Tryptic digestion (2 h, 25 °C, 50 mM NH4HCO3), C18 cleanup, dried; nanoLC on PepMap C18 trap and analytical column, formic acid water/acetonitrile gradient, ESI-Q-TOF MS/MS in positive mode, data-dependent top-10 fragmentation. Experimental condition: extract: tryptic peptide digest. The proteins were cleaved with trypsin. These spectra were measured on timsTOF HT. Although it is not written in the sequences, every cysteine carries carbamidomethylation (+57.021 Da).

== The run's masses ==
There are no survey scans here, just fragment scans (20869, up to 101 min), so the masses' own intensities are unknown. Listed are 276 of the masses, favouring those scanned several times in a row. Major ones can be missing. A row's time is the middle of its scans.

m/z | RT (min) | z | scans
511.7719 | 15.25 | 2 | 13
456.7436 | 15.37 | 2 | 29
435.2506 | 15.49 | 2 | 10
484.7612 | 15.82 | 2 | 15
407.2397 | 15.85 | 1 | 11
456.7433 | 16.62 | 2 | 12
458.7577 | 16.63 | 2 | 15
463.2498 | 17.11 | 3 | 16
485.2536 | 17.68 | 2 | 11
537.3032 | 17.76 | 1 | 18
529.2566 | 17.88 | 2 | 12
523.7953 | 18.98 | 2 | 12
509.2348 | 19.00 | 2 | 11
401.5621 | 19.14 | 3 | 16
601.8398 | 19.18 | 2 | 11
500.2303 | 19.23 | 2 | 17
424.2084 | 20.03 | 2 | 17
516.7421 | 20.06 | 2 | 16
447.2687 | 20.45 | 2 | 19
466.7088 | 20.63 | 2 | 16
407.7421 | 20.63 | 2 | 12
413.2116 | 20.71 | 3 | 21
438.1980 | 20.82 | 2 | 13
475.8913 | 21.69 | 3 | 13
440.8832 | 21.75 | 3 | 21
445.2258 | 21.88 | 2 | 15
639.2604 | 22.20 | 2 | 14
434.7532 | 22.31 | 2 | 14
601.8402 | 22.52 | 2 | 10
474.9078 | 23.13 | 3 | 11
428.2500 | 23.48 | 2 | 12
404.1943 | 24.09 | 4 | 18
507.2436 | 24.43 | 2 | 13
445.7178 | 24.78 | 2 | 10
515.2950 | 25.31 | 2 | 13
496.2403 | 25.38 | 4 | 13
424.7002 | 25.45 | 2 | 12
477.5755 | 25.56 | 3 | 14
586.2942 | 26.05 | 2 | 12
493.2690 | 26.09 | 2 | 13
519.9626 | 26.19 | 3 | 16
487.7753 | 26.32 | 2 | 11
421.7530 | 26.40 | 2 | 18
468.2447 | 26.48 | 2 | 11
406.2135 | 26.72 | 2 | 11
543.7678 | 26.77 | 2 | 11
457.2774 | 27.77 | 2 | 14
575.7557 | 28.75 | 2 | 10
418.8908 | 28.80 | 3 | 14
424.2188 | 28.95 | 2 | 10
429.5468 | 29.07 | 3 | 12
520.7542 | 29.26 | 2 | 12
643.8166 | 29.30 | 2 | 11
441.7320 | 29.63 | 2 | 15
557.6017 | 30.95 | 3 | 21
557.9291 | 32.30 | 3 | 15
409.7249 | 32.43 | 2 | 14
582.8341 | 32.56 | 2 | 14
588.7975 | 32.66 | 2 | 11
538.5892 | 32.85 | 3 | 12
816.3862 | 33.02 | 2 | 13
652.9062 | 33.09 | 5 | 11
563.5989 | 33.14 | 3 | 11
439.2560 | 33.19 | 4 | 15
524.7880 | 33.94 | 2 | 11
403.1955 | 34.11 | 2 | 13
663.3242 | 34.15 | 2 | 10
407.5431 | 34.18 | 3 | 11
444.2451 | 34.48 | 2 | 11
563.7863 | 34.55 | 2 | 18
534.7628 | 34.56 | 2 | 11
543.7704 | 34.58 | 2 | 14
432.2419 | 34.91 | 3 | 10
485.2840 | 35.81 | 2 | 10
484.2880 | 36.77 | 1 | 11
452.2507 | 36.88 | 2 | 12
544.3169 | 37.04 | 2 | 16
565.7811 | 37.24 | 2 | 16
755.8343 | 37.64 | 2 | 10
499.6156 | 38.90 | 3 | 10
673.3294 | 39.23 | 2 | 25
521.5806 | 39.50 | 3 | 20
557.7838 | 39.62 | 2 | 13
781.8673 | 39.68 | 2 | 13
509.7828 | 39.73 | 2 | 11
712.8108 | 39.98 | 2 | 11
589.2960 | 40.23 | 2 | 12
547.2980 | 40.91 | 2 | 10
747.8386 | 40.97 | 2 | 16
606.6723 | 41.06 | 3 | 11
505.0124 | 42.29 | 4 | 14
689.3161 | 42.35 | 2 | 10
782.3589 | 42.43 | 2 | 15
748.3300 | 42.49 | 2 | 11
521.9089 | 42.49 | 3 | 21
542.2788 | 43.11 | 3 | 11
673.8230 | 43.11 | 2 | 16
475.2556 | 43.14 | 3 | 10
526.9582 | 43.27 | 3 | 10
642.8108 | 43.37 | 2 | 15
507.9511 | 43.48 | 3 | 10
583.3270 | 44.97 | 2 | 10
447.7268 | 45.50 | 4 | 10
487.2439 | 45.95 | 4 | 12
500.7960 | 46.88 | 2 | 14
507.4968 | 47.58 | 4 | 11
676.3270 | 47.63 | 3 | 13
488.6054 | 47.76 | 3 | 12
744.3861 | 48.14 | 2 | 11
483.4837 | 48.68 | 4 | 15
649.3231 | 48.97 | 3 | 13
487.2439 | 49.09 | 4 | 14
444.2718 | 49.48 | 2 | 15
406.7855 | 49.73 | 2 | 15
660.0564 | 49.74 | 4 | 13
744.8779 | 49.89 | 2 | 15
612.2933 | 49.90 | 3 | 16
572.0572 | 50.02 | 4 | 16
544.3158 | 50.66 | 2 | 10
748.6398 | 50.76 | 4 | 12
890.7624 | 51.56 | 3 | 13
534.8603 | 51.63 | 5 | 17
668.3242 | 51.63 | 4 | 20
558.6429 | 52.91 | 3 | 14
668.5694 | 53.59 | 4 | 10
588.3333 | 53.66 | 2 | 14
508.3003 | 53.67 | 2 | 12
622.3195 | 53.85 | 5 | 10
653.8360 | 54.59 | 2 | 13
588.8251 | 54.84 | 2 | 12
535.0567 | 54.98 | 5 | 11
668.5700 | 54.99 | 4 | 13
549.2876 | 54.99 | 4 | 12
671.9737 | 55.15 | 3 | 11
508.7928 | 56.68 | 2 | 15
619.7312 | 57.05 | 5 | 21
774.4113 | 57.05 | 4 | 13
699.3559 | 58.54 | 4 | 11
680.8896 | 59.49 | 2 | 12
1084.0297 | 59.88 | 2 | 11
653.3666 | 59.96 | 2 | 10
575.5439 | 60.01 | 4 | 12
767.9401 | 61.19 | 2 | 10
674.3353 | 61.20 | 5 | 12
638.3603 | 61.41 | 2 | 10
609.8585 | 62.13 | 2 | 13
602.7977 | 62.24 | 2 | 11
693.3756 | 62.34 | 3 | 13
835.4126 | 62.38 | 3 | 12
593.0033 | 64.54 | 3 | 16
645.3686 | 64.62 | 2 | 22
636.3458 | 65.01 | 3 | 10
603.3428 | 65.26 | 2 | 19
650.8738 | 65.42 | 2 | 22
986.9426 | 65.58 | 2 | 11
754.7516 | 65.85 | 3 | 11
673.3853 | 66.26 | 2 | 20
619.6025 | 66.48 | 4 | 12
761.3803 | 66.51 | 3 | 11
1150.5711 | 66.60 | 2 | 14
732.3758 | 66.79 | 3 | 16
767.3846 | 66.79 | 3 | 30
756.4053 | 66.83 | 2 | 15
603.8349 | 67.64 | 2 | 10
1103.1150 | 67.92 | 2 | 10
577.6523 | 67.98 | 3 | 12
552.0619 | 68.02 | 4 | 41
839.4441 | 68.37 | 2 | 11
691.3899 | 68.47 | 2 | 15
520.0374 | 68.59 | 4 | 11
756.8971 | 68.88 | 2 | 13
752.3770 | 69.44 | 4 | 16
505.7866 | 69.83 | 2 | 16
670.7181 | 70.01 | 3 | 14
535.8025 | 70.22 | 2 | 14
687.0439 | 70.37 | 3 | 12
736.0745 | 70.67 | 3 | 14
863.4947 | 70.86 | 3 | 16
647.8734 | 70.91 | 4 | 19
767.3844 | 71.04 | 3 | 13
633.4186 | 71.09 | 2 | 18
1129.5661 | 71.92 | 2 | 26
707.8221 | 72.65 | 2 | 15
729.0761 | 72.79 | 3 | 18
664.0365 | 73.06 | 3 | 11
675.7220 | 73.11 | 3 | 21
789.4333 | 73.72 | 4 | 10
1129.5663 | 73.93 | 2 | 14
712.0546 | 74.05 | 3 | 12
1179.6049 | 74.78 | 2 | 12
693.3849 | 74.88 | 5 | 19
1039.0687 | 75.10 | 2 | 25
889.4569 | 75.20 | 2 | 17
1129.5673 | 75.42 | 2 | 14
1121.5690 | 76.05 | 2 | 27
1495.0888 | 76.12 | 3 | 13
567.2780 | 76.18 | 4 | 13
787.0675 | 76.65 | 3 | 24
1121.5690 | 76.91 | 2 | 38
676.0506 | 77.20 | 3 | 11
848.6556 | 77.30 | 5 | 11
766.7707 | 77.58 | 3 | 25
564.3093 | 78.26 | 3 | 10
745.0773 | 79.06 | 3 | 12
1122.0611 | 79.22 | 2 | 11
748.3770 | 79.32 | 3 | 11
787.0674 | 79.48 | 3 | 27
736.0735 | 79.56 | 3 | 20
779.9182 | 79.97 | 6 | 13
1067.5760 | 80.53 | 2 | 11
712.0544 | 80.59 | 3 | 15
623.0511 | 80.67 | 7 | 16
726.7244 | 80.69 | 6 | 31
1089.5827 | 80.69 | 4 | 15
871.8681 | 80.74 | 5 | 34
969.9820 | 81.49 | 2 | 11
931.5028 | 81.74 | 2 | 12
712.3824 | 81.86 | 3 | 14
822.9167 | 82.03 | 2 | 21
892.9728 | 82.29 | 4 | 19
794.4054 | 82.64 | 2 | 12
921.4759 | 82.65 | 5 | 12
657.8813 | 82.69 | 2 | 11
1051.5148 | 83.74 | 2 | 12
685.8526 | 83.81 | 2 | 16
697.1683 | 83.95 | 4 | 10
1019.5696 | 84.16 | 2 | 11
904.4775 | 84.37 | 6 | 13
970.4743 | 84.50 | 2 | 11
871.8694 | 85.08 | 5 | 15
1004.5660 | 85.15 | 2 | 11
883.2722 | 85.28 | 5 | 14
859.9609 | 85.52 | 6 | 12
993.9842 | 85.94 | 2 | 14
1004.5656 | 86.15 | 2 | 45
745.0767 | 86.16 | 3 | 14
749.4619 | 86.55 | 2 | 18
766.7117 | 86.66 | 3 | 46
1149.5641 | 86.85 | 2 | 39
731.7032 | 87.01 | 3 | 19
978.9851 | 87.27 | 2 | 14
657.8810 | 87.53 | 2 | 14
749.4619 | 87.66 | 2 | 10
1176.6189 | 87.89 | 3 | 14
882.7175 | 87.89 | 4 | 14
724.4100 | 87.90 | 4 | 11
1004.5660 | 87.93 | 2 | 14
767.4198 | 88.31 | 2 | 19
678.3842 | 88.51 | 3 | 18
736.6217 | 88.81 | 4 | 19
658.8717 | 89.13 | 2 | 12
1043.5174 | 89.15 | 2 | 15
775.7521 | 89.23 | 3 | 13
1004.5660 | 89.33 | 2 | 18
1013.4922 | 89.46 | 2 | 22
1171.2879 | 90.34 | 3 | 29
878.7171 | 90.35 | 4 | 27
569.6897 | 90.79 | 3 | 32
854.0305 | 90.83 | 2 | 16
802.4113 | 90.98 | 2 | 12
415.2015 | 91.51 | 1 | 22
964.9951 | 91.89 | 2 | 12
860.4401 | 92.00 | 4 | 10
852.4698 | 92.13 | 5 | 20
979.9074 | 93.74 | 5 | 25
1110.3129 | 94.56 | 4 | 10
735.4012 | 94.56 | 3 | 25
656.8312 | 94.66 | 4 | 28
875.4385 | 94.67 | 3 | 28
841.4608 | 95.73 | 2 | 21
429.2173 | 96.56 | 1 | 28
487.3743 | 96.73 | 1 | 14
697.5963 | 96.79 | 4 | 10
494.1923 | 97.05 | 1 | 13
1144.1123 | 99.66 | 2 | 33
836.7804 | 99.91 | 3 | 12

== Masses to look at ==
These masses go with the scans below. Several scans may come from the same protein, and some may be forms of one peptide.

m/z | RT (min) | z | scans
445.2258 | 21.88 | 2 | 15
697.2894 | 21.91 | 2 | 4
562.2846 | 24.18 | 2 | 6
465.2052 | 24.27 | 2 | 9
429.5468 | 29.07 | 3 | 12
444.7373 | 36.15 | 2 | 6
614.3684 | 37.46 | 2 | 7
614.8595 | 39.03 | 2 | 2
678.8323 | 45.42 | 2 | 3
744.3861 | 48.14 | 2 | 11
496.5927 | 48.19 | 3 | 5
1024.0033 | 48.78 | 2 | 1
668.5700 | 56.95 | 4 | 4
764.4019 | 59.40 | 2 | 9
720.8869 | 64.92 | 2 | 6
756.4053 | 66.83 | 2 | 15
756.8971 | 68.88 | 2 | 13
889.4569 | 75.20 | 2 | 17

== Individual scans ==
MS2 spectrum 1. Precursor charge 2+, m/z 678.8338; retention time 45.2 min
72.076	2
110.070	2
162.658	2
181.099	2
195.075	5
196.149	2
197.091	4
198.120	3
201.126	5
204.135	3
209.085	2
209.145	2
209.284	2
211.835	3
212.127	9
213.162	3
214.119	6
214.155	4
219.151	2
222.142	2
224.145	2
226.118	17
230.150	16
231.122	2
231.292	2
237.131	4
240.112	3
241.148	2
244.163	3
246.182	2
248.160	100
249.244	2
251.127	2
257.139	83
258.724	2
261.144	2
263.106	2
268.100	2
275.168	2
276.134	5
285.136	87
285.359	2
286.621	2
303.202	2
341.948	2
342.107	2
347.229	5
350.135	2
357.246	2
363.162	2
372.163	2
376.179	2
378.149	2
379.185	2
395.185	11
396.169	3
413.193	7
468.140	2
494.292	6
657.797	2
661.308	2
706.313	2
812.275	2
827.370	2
Putative peptide: HFQTFSDFVTK
Reliability: 99%
What each peak is: 248.16: y2; 347.23: y3; 494.29: y4; 285.14: b2; 413.19: b3; 661.31: b5; 230.15: y2-H2O; 395.19: b3-H2O; 396.17: b3-NH3; 257.14: a2; 276.13: int. FQ; 350.14: int. FSD; 110.07: H immonium

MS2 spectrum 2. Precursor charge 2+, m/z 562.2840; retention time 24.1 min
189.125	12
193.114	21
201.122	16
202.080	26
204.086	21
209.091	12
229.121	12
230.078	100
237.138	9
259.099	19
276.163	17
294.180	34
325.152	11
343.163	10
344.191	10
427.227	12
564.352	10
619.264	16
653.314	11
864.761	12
Putative peptide: NDLKEETFK
Reliability: 98%
What each peak is: 294.18: y2; 653.31: y5; 230.08: b2; 343.16: b3; 325.15: b3-H2O; 202.08: a2

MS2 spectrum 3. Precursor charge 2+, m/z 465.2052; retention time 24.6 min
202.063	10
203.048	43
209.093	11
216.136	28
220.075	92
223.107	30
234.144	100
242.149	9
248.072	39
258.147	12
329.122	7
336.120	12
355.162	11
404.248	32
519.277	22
Putative peptide: CSYDGLSK
Reliability: 99%
What each peak is: 234.14: y2; 404.25: y4; 519.28: y5; 248.07: b2; 216.14: y2-H2O; 220.08: a2; 258.15: int. GLS; 336.12: int. YDG

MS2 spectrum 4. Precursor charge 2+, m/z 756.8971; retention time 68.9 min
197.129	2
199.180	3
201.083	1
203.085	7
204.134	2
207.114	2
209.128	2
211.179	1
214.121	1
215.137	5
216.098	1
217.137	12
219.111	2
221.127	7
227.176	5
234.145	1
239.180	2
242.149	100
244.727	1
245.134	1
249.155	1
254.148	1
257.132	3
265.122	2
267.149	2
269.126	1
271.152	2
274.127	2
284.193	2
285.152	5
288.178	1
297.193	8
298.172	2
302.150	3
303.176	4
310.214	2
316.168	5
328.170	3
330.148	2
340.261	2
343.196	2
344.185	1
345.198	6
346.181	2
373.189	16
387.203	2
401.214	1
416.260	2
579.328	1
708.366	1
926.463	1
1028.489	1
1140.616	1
Putative peptide: AVAMITFAQ[+0.9840]YLQR
Reliability: 99%
What each peak is: 303.18: y2; 416.26: y3; 579.33: y4; 708.37: y5; 926.46: y7; 242.15: b3; 373.19: b4; 345.20: a4; 197.13: int. IT-H2O; 203.09: int. AM; 215.14: int. IT; 219.11: int. FA; 302.15: int. VAM; 316.17: int. AMI; 328.17: int. MIT-H2O; 346.18: int. MIT

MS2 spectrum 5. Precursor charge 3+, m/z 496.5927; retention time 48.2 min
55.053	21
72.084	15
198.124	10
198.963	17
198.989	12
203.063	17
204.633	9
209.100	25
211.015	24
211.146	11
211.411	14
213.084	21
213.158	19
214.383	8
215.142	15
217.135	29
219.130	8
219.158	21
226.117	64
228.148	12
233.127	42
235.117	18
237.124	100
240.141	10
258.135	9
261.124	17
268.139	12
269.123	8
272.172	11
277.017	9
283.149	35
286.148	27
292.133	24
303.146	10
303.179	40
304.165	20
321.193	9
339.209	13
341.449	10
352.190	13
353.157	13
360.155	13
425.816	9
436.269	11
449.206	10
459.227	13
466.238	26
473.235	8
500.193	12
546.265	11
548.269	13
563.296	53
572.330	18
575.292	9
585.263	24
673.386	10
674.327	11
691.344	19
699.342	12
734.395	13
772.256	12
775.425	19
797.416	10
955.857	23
Putative peptide: IPQPDFVQPYQR
Reliability: 99%
What each peak is: 303.18: y2; 466.24: y3; 563.30: y4; 691.34: y5; 575.29: y9²⁺; 211.15: b2; 339.21: b3; 797.42: b7; 286.15: y2-NH3; 449.21: y3-NH3; 546.27: y4-NH3; 674.33: y5-NH3; 321.19: b3-H2O; 360.16: int. PDF; 459.23: int. PDFV

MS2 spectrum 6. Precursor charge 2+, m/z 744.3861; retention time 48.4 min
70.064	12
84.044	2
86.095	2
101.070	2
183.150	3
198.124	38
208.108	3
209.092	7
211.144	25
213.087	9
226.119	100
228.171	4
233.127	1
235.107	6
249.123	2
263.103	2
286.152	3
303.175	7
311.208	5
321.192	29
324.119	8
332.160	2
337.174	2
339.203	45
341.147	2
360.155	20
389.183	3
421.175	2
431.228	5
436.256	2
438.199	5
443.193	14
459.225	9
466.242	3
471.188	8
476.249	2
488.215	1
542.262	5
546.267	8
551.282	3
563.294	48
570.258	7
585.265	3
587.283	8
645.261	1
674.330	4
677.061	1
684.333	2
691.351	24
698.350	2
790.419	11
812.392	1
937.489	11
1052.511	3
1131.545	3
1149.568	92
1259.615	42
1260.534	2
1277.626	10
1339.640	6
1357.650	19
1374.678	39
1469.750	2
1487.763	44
The same neutral mass as scan 5, in a different charge state and at about the same time. The peaks in common include that scan's b2, b3, y2, y3, y4 and y5.
Putative peptide: IPQPDFVQPYQR
Reliability: 99%
What each peak is: 303.18: y2; 466.24: y3; 563.29: y4; 691.35: y5; 790.42: y6; 937.49: y7; 1052.51: y8; 1149.57: y9; 1277.63: y10; 1374.68: y11; 211.14: b2; 339.20: b3; 436.26: b4; 551.28: b5; 698.35: b6; 286.15: y2-NH3; 546.27: y4-NH3; 674.33: y5-NH3; 1259.62: y10-H2O; 1357.65: y11-NH3; 321.19: b3-H2O; 183.15: a2; 311.21: a3; 1487.76: precursor; 198.12: int. PQ-CO; 213.09: int. PD; 226.12: int. PQ; 235.11: int. DF-CO; 263.10: int. DF; 341.15: int. QPD; 360.16: int. PDF; 389.18: int. QPY; 438.20: int. PQPD; 459.23: int. PDFV; 488.22: int. QPDF; 585.27: int. PQPDF; 587.28: int. PDFVQ; 684.33: int. PQPDFV; 70.06: P immonium; 84.04: Q-NH3 immonium; 86.10: L/I immonium; 101.07: Q immonium

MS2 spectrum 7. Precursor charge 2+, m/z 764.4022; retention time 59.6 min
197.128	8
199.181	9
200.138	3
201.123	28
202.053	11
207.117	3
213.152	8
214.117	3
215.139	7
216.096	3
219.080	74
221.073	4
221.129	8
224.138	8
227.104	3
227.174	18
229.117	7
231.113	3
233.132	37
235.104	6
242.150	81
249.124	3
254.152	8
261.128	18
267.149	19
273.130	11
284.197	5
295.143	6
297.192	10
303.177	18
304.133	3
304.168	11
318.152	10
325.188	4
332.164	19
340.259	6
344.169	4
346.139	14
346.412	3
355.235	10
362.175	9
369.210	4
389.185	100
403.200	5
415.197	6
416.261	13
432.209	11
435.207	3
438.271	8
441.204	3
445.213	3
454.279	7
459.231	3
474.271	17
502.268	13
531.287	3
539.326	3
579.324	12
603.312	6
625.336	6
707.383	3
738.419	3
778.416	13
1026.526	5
Against scan 4, the neutral mass is about 15.01 Da heavier. The peaks in common include that scan's b3, y2, y3 and y4.
Putative peptide: AVAM[+15.9949]ITFAQYLQR
Reliability: 99%
What each peak is: 303.18: y2; 416.26: y3; 579.32: y4; 707.38: y5; 778.42: y6; 1026.53: y8; 242.15: b3; 389.19: b4; 502.27: b5; 603.31: b6; 224.14: b3-H2O; 325.19: b4-CH4SO; 438.27: b5-CH4SO; 474.27: a5; 332.16: int. AM[+15.9949]I; 362.18: int. M[+15.9949]IT

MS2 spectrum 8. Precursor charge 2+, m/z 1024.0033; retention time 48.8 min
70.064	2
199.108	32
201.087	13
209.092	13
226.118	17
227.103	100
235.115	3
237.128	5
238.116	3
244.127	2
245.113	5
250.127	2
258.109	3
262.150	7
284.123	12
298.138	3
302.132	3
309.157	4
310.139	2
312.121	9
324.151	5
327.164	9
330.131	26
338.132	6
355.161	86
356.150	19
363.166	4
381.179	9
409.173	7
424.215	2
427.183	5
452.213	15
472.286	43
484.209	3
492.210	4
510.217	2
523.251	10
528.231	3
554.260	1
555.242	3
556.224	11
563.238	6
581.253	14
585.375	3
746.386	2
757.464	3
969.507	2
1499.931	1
Putative peptide: EAEPEPGAEPAPDATIPLSR
Reliability: 90%
What each peak is: 262.15: y2; 472.29: y4; 585.38: y5; 757.46: y7; 746.39: y15²⁺; 201.09: b2; 330.13: b3; 427.18: b4; 556.22: b5; 312.12: b3-H2O; 409.17: b4-H2O; 302.13: a3; 528.23: a5; 226.12: int. PGA; 258.11: int. GAE; 284.12: int. EPG; 298.14: int. AEP; 355.16: int. EPGA; 381.18: int. PEPG; 452.21: int. PEPGA; 523.25: int. PGAEPA; 581.25: int. PEPGAE; 70.06: P immonium

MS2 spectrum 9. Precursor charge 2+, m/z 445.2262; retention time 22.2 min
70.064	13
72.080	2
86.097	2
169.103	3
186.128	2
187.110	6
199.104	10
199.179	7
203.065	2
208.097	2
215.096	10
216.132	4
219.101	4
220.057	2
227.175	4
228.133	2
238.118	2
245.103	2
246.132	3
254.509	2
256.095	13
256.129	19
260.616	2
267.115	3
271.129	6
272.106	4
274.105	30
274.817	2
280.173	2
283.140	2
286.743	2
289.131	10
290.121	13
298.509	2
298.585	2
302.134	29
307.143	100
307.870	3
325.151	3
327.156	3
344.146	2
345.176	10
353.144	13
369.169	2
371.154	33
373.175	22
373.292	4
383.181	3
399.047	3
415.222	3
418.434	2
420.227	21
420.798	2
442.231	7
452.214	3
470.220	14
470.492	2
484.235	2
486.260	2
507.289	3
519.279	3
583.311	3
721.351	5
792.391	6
Putative peptide: PASDVICK
Reliability: 98%
What each peak is: 307.14: y2; 420.23: y3; 721.35: y6; 792.39: y7; 256.13: b3; 371.15: b4; 470.22: b5; 583.31: b6; 289.13: y2-H2O; 290.12: y2-NH3; 238.12: b3-H2O; 353.14: b4-H2O; 452.21: b5-H2O; 228.13: a3; 442.23: a5; 203.07: int. SD; 274.11: int. ASD; 302.13: int. SDV; 70.06: P immonium; 72.08: V immonium; 86.10: L/I immonium

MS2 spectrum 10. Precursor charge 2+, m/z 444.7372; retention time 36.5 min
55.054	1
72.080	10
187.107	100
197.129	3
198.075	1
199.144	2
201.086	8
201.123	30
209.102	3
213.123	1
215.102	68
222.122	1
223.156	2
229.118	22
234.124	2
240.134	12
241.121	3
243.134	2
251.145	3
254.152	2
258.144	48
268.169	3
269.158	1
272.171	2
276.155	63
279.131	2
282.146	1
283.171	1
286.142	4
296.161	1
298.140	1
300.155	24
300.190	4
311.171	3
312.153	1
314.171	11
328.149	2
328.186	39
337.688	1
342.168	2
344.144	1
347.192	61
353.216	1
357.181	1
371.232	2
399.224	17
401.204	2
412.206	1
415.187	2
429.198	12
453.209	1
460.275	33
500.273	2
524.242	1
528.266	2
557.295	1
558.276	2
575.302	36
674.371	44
Putative peptide: DVVDLAQ[+0.9840]K
Reliability: 98%
What each peak is: 276.16: y2; 347.19: y3; 460.28: y4; 575.30: y5; 674.37: y6; 337.69: y6²⁺; 215.10: b2; 314.17: b3; 429.20: b4; 258.14: y2-H2O; 557.30: y5-H2O; 558.28: y5-NH3; 296.16: b3-H2O; 187.11: a2; 401.20: a4; 199.14: int. VV; 201.09: int. AQ[+0.9840]; 201.12: int. DL-CO; 229.12: int. DL; 300.16: int. DLA; 328.19: int. VDL; 399.22: int. VDLA; 72.08: V immonium

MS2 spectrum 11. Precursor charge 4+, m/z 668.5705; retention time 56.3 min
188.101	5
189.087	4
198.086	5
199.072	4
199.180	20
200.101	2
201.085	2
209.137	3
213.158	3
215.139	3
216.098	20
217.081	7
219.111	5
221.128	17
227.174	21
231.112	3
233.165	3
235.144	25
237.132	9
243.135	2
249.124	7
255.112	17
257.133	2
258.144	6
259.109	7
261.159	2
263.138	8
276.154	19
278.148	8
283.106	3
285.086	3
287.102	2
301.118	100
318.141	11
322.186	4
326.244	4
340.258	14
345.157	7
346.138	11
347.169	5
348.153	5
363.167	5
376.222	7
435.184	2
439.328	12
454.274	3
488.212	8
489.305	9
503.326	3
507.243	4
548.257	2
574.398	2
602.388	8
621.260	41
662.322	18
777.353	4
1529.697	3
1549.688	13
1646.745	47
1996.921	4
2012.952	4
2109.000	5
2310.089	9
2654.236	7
Putative peptide: NTFAQLSELHCDKLHVDPENFR picked at isotope +1
Reliability: 85%
What each peak is: 322.19: y2; 662.32: y5; 777.35: y6; 507.24: y8²⁺; 1529.70: y12; 2109.00: y17; 216.10: b2; 363.17: b3; 548.26: y4-NH3; 198.09: b2-H2O; 199.07: b2-NH3; 345.16: b3-H2O; 346.14: b3-NH3; 188.10: a2

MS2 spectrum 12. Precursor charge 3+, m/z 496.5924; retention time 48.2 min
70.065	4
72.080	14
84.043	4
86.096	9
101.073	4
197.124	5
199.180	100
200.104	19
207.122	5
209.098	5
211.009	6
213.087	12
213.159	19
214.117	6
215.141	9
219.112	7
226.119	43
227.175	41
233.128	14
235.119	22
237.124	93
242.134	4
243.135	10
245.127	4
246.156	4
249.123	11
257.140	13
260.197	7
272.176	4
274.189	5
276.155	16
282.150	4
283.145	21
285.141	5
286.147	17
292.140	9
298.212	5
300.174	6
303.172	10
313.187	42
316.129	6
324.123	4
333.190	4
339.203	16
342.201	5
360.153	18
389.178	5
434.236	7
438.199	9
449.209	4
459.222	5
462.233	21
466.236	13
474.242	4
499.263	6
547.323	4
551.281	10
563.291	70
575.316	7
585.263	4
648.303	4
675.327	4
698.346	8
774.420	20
Same precursor as scan 5 and at about the same time. Recurring here: that scan's b3, y2, y3 and y4.
Putative peptide: IPQPDFVQPYQR
Reliability: 99%
What each peak is: 303.17: y2; 466.24: y3; 563.29: y4; 282.15: y4²⁺; 339.20: b3; 551.28: b5; 698.35: b6; 286.15: y2-NH3; 449.21: y3-NH3; 360.15: int. PDF; 389.18: int. QPY; 438.20: int. PQPD; 459.22: int. PDFV; 585.26: int. PQPDF; 70.07: P immonium; 72.08: V immonium; 84.04: Q-NH3 immonium; 86.10: L/I immonium

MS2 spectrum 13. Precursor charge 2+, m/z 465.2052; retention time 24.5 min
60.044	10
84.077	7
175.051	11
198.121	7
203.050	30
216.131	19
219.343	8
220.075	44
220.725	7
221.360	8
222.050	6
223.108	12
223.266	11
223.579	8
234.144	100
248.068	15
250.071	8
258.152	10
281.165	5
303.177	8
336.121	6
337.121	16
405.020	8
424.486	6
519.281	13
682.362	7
The same precursor as scan 3 and at about the same time. Recurring here: that scan's b2, y2 and y5.
Putative peptide: CSYDGLSK
Reliability: 90%
What each peak is: 234.14: y2; 519.28: y5; 248.07: b2; 216.13: y2-H2O; 220.08: a2; 336.12: int. YDG; 60.04: S immonium

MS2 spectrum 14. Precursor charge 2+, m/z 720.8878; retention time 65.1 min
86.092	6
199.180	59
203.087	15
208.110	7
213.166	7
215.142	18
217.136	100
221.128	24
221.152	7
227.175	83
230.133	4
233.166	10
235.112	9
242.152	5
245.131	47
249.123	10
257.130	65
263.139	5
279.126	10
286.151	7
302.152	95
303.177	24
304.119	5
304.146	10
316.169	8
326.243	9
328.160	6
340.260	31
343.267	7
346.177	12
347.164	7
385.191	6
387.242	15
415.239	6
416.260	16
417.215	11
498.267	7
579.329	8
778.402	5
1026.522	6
Compared with scan 4, the neutral mass is about 72.02 Da lighter. The peaks in common include that scan's y2, y3 and y4.
Putative peptide: VAMITFAQYLQR
Reliability: 65%
What each peak is: 303.18: y2; 416.26: y3; 579.33: y4; 1026.52: y8; 302.15: b3; 415.24: b4; 286.15: y2-NH3; 498.27: b5-H2O; 387.24: a4; 316.17: int. AMI; 346.18: int. MIT; 417.22: int. AMIT

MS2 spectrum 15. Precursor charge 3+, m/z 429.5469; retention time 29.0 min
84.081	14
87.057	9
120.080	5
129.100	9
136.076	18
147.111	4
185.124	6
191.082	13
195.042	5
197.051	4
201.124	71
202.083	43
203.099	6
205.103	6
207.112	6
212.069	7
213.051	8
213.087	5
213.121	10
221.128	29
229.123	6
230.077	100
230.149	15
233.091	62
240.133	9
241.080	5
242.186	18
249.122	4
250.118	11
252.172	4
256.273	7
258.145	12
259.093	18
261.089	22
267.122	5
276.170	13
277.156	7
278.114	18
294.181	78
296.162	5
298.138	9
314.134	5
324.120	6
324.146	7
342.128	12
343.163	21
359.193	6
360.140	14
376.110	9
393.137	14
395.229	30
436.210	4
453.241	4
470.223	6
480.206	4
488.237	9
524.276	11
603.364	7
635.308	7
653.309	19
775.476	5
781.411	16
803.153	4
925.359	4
Against scan 2, this peptide measures about 163.07 Da heavier. The peaks in common include that scan's y2 and y5. Moved by the same mass: that scan's b2 to 393.14 (b3 here).
Putative peptide: YNDLKEETFK
Reliability: 99%
What each peak is: 147.11: y1; 294.18: y2; 395.23: y3; 524.28: y4; 653.31: y5; 781.41: y6; 278.11: b2; 393.14: b3; 276.17: y2-H2O; 277.16: y2-NH3; 635.31: y5-H2O; 261.09: b2-NH3; 376.11: b3-NH3; 250.12: a2; 342.13: int. EET-H2O; 343.16: int. NDL; 360.14: int. EET; 488.24: int. KEET; 84.08: K-NH3 immonium; 87.06: N immonium; 120.08: F immonium; 136.08: Y immonium

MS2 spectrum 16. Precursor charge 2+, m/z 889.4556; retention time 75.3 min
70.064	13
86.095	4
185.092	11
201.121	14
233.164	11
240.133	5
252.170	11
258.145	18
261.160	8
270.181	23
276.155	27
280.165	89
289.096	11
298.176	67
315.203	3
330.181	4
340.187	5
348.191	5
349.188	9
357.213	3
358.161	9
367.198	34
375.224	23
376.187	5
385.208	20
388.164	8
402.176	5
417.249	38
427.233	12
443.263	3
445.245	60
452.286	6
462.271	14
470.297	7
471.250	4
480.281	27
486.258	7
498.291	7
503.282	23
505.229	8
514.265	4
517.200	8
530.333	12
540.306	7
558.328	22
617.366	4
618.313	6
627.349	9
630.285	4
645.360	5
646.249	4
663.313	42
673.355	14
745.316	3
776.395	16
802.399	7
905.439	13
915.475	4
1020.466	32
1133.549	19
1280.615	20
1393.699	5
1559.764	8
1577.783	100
Putative peptide: SLPSIFLDEICQVEK
Reliability: 99%
What each peak is: 276.16: y2; 375.22: y3; 503.28: y4; 663.31: y5; 776.40: y6; 905.44: y7; 1020.47: y8; 1133.55: y9; 1280.62: y10; 1393.70: y11; 1577.78: y13; 201.12: b2; 298.18: b3; 385.21: b4; 498.29: b5; 645.36: b6; 258.15: y2-H2O; 357.21: y3-H2O; 486.26: y4-NH3; 1559.76: y13-H2O; 280.17: b3-H2O; 367.20: b4-H2O; 480.28: b5-H2O; 627.35: b6-H2O; 270.18: a3; 470.30: a5; 617.37: a6; 185.09: int. PS; 233.16: int. IF-CO; 261.16: int. IF; 289.10: int. CQ; 330.18: int. SIF-H2O; 348.19: int. SIF; 358.16: int. LDE; 376.19: int. FLD; 388.16: int. CQV; 445.25: int. PSIF; 505.23: int. FLDE; 558.33: int. PSIFL; 673.36: int. PSIFLD; 70.06: P immonium; 86.10: L/I immonium

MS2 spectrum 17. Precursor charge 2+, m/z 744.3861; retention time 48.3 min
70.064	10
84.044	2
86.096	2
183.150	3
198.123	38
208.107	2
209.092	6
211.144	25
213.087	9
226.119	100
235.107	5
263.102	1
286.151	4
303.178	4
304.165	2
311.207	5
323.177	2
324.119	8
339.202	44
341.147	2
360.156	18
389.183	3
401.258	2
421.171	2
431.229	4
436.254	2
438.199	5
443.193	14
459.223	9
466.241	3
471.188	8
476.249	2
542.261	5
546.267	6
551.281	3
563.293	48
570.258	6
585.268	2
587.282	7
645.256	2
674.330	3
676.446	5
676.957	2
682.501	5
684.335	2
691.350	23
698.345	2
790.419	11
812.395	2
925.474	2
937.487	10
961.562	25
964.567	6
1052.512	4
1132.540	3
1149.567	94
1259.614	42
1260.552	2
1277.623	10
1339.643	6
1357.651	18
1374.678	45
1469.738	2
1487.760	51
The same precursor as scan 6 and at about the same time. The peaks in common include that scan's y4, y5, y6, y7, y8, y9, y10 and y11.
Putative peptide: IPQPDFVQPYQR
Reliability: 99%
What each peak is: 303.18: y2; 466.24: y3; 563.29: y4; 691.35: y5; 790.42: y6; 937.49: y7; 1052.51: y8; 1149.57: y9; 1277.62: y10; 1374.68: y11; 211.14: b2; 339.20: b3; 436.25: b4; 551.28: b5; 698.35: b6; 925.47: b8; 286.15: y2-NH3; 546.27: y4-NH3; 674.33: y5-NH3; 1132.54: y9-NH3; 1259.61: y10-H2O; 1357.65: y11-NH3; 183.15: a2; 311.21: a3; 1487.76: precursor; 198.12: int. PQ-CO; 213.09: int. PD; 226.12: int. PQ; 235.11: int. DF-CO; 263.10: int. DF; 341.15: int. QPD; 360.16: int. PDF; 389.18: int. QPY; 438.20: int. PQPD; 459.22: int. PDFV; 585.27: int. PQPDF; 587.28: int. PDFVQ; 684.34: int. PQPDFV; 70.06: P immonium; 84.04: Q-NH3 immonium; 86.10: L/I immonium

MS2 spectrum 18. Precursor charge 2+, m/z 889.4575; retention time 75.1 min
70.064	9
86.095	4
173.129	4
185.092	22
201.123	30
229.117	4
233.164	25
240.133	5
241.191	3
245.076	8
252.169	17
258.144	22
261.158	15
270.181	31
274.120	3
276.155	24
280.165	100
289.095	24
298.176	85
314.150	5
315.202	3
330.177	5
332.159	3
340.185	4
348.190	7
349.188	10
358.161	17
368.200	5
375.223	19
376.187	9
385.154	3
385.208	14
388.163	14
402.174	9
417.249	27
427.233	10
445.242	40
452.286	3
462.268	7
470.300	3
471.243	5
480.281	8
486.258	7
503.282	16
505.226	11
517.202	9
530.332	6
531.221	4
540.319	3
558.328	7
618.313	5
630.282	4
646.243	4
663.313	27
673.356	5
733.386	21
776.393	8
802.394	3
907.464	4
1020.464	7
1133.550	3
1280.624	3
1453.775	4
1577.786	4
Same precursor as scan 16 and at about the same time. Recurring here: scan 16's y3, y4, y5, y6, y8, y9, y10 and y13.
Putative peptide: SLPSIFLDEICQVEK
Reliability: 99%
What each peak is: 276.16: y2; 375.22: y3; 503.28: y4; 663.31: y5; 776.39: y6; 1020.46: y8; 1133.55: y9; 1280.62: y10; 1577.79: y13; 201.12: b2; 298.18: b3; 385.21: b4; 258.14: y2-H2O; 486.26: y4-NH3; 280.17: b3-H2O; 480.28: b5-H2O; 173.13: a2; 270.18: a3; 185.09: int. PS; 229.12: int. LD; 233.16: int. IF-CO; 245.08: int. DE; 261.16: int. IF; 274.12: int. IC; 289.10: int. CQ; 348.19: int. SIF; 358.16: int. LDE; 376.19: int. FLD; 388.16: int. CQV; 445.24: int. PSIF; 471.24: int. LDEI; 505.23: int. FLDE; 531.22: int. EICQ; 558.33: int. PSIFL; 673.36: int. PSIFLD; 70.06: P immonium; 86.10: L/I immonium

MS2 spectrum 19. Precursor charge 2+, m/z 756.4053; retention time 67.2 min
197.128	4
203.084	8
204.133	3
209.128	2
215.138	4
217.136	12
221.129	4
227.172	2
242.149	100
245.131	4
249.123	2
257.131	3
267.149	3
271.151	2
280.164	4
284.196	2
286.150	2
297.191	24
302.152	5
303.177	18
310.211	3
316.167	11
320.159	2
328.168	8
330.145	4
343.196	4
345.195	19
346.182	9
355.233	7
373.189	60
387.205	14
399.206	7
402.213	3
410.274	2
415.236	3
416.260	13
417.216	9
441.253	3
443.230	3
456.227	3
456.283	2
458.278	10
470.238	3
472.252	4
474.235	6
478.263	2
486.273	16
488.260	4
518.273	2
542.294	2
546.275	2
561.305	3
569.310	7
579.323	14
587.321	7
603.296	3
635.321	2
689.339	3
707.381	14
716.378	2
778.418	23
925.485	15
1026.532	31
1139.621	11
Compared with scan 4, the neutral mass is about 0.98 Da lighter. The peaks in common include scan 4's b3, b4, y2, y3 and y4. Shifted by that mass: that scan's y5 to 707.38, y7 to 925.49.
Putative peptide: AVAMITFAQYLQR
Reliability: 99%
What each peak is: 303.18: y2; 416.26: y3; 579.32: y4; 707.38: y5; 778.42: y6; 925.49: y7; 1026.53: y8; 1139.62: y9; 242.15: b3; 373.19: b4; 486.27: b5; 587.32: b6; 286.15: y2-NH3; 561.31: y9-H2O²⁺; 569.31: b6-H2O; 716.38: b7-H2O; 345.20: a4; 458.28: a5; 197.13: int. IT-H2O; 203.08: int. AM; 215.14: int. IT; 217.14: int. MI-CO; 221.13: int. TF-CO; 245.13: int. MI; 249.12: int. TF; 302.15: int. VAM; 316.17: int. AMI; 320.16: int. TFA; 415.24: int. VAMI; 417.22: int. AMIT

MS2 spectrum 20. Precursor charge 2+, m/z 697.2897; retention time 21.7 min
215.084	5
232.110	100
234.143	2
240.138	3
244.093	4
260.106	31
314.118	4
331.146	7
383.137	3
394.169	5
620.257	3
Putative peptide: CVANEEAPECSK
Reliability: 90%
What each peak is: 234.14: y2; 394.17: y3; 260.11: b2; 331.15: b3; 232.11: a2; 244.09: int. NE

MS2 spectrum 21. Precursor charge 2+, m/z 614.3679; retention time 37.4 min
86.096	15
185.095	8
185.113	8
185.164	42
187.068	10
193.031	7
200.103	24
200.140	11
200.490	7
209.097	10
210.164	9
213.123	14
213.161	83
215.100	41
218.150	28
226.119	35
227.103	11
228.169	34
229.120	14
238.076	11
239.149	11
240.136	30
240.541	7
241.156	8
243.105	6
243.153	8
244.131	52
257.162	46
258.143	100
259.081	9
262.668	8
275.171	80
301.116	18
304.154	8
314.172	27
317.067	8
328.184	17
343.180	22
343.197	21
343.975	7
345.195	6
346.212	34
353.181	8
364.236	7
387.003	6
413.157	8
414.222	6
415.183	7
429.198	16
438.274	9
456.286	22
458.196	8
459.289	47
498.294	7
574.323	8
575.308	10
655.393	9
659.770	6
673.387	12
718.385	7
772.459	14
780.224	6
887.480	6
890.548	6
Putative peptide: LVKDVVDLAQK
Reliability: 99%
What each peak is: 275.17: y2; 346.21: y3; 459.29: y4; 574.32: y5; 673.39: y6; 772.46: y7; 887.48: y8; 213.16: b2; 456.29: b4; 257.16: y2-H2O; 258.14: y2-NH3; 438.27: b4-H2O; 185.16: a2; 314.17: int. DVV; 343.20: int. VKD; 429.20: int. DVVD; 86.10: L/I immonium

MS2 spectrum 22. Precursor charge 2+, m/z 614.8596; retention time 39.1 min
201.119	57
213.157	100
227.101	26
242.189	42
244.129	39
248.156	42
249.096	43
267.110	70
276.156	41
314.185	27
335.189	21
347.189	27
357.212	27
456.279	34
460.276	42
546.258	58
Against scan 21, this peptide measures about 0.98 Da heavier. Shared peaks include that scan's b2 and b4. Shifted by that mass: that scan's y2 to 276.16, y3 to 347.19, y4 to 460.28.
Putative peptide: LVKDVVDLAQ[+0.9840]K
Reliability: 90%
What each peak is: 276.16: y2; 347.19: y3; 460.28: y4; 213.16: b2; 456.28: b4

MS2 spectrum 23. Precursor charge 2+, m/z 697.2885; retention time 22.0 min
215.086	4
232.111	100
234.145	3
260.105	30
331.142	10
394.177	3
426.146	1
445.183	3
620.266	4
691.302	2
The same precursor as scan 20 and at about the same time. Recurring here: scan 20's b2, b3, y2 and y3.
Putative peptide: CVANEEAPECSK
Reliability: 99%
What each peak is: 234.15: y2; 394.18: y3; 620.27: y5; 691.30: y6; 260.11: b2; 331.14: b3; 445.18: b4; 232.11: a2

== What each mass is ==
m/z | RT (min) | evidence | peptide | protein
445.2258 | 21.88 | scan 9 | PASDVICK | Albumin (A0A8B9E9I6)
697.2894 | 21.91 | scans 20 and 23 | CVANEEAPECSK | Albumin (A0A8B9E9I6)
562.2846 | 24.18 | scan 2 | NDLKEETFK | Albumin (A0A8B9E9I6)
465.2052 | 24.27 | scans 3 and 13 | CSYDGLSK | Albumin (A0A8B9E9I6)
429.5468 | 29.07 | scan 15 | YNDLKEETFK | Albumin (A0A8B9E9I6)
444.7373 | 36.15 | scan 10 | DVVDLAQ[+0.9840]K | Albumin (A0A8B9E9I6)
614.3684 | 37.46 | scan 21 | LVKDVVDLAQK | Albumin (A0A8B9E9I6)
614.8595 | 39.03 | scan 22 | LVKDVVDLAQ[+0.9840]K | Albumin (A0A8B9E9I6)
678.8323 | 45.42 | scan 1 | HFQTFSDFVTK | Uncharacterized protein (A0A8B9ILB0)
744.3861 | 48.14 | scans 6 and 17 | IPQPDFVQPYQR | Albumin (A0A8B9E9I6)
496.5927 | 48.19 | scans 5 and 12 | IPQPDFVQPYQR | Albumin (A0A8B9E9I6)
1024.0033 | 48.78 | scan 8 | EAEPEPGAEPAPDATIPLSR | Uncharacterized protein (A0A8B9ILB0)
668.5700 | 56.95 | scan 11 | NTFAQLSELHCDKLHVDPENFR picked at isotope +1 | HBB (or a close relative)
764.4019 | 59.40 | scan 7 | AVAM[+15.9949]ITFAQYLQR | Albumin (A0A8B9E9I6)
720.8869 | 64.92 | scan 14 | VAMITFAQYLQR (uncertain) | Albumin (A0A8B9E9I6), if the peptide is right
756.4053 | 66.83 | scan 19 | AVAMITFAQYLQR | Albumin (A0A8B9E9I6)
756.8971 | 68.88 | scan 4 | AVAMITFAQ[+0.9840]YLQR | Albumin (A0A8B9E9I6)
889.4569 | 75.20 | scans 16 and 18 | SLPSIFLDEICQVEK | Albumin (A0A8B9E9I6)

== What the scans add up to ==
- Scans 1 and 8: 2 peptides of Uncharacterized protein (A0A8B9ILB0). These scans cover residues 53-83 of its 118 residues.
- Scans 2, 3, 4, 5, 6, 7, 9, 10, 12, 13, 15, 16, 17, 18, 19, 20, 21, 22 and 23: 10 peptides of Albumin (LOC106041911, A0A8B9E9I6). These scans cover residues 38-106 and 134-153 of its 615 residues. Scan 14 may belong here too.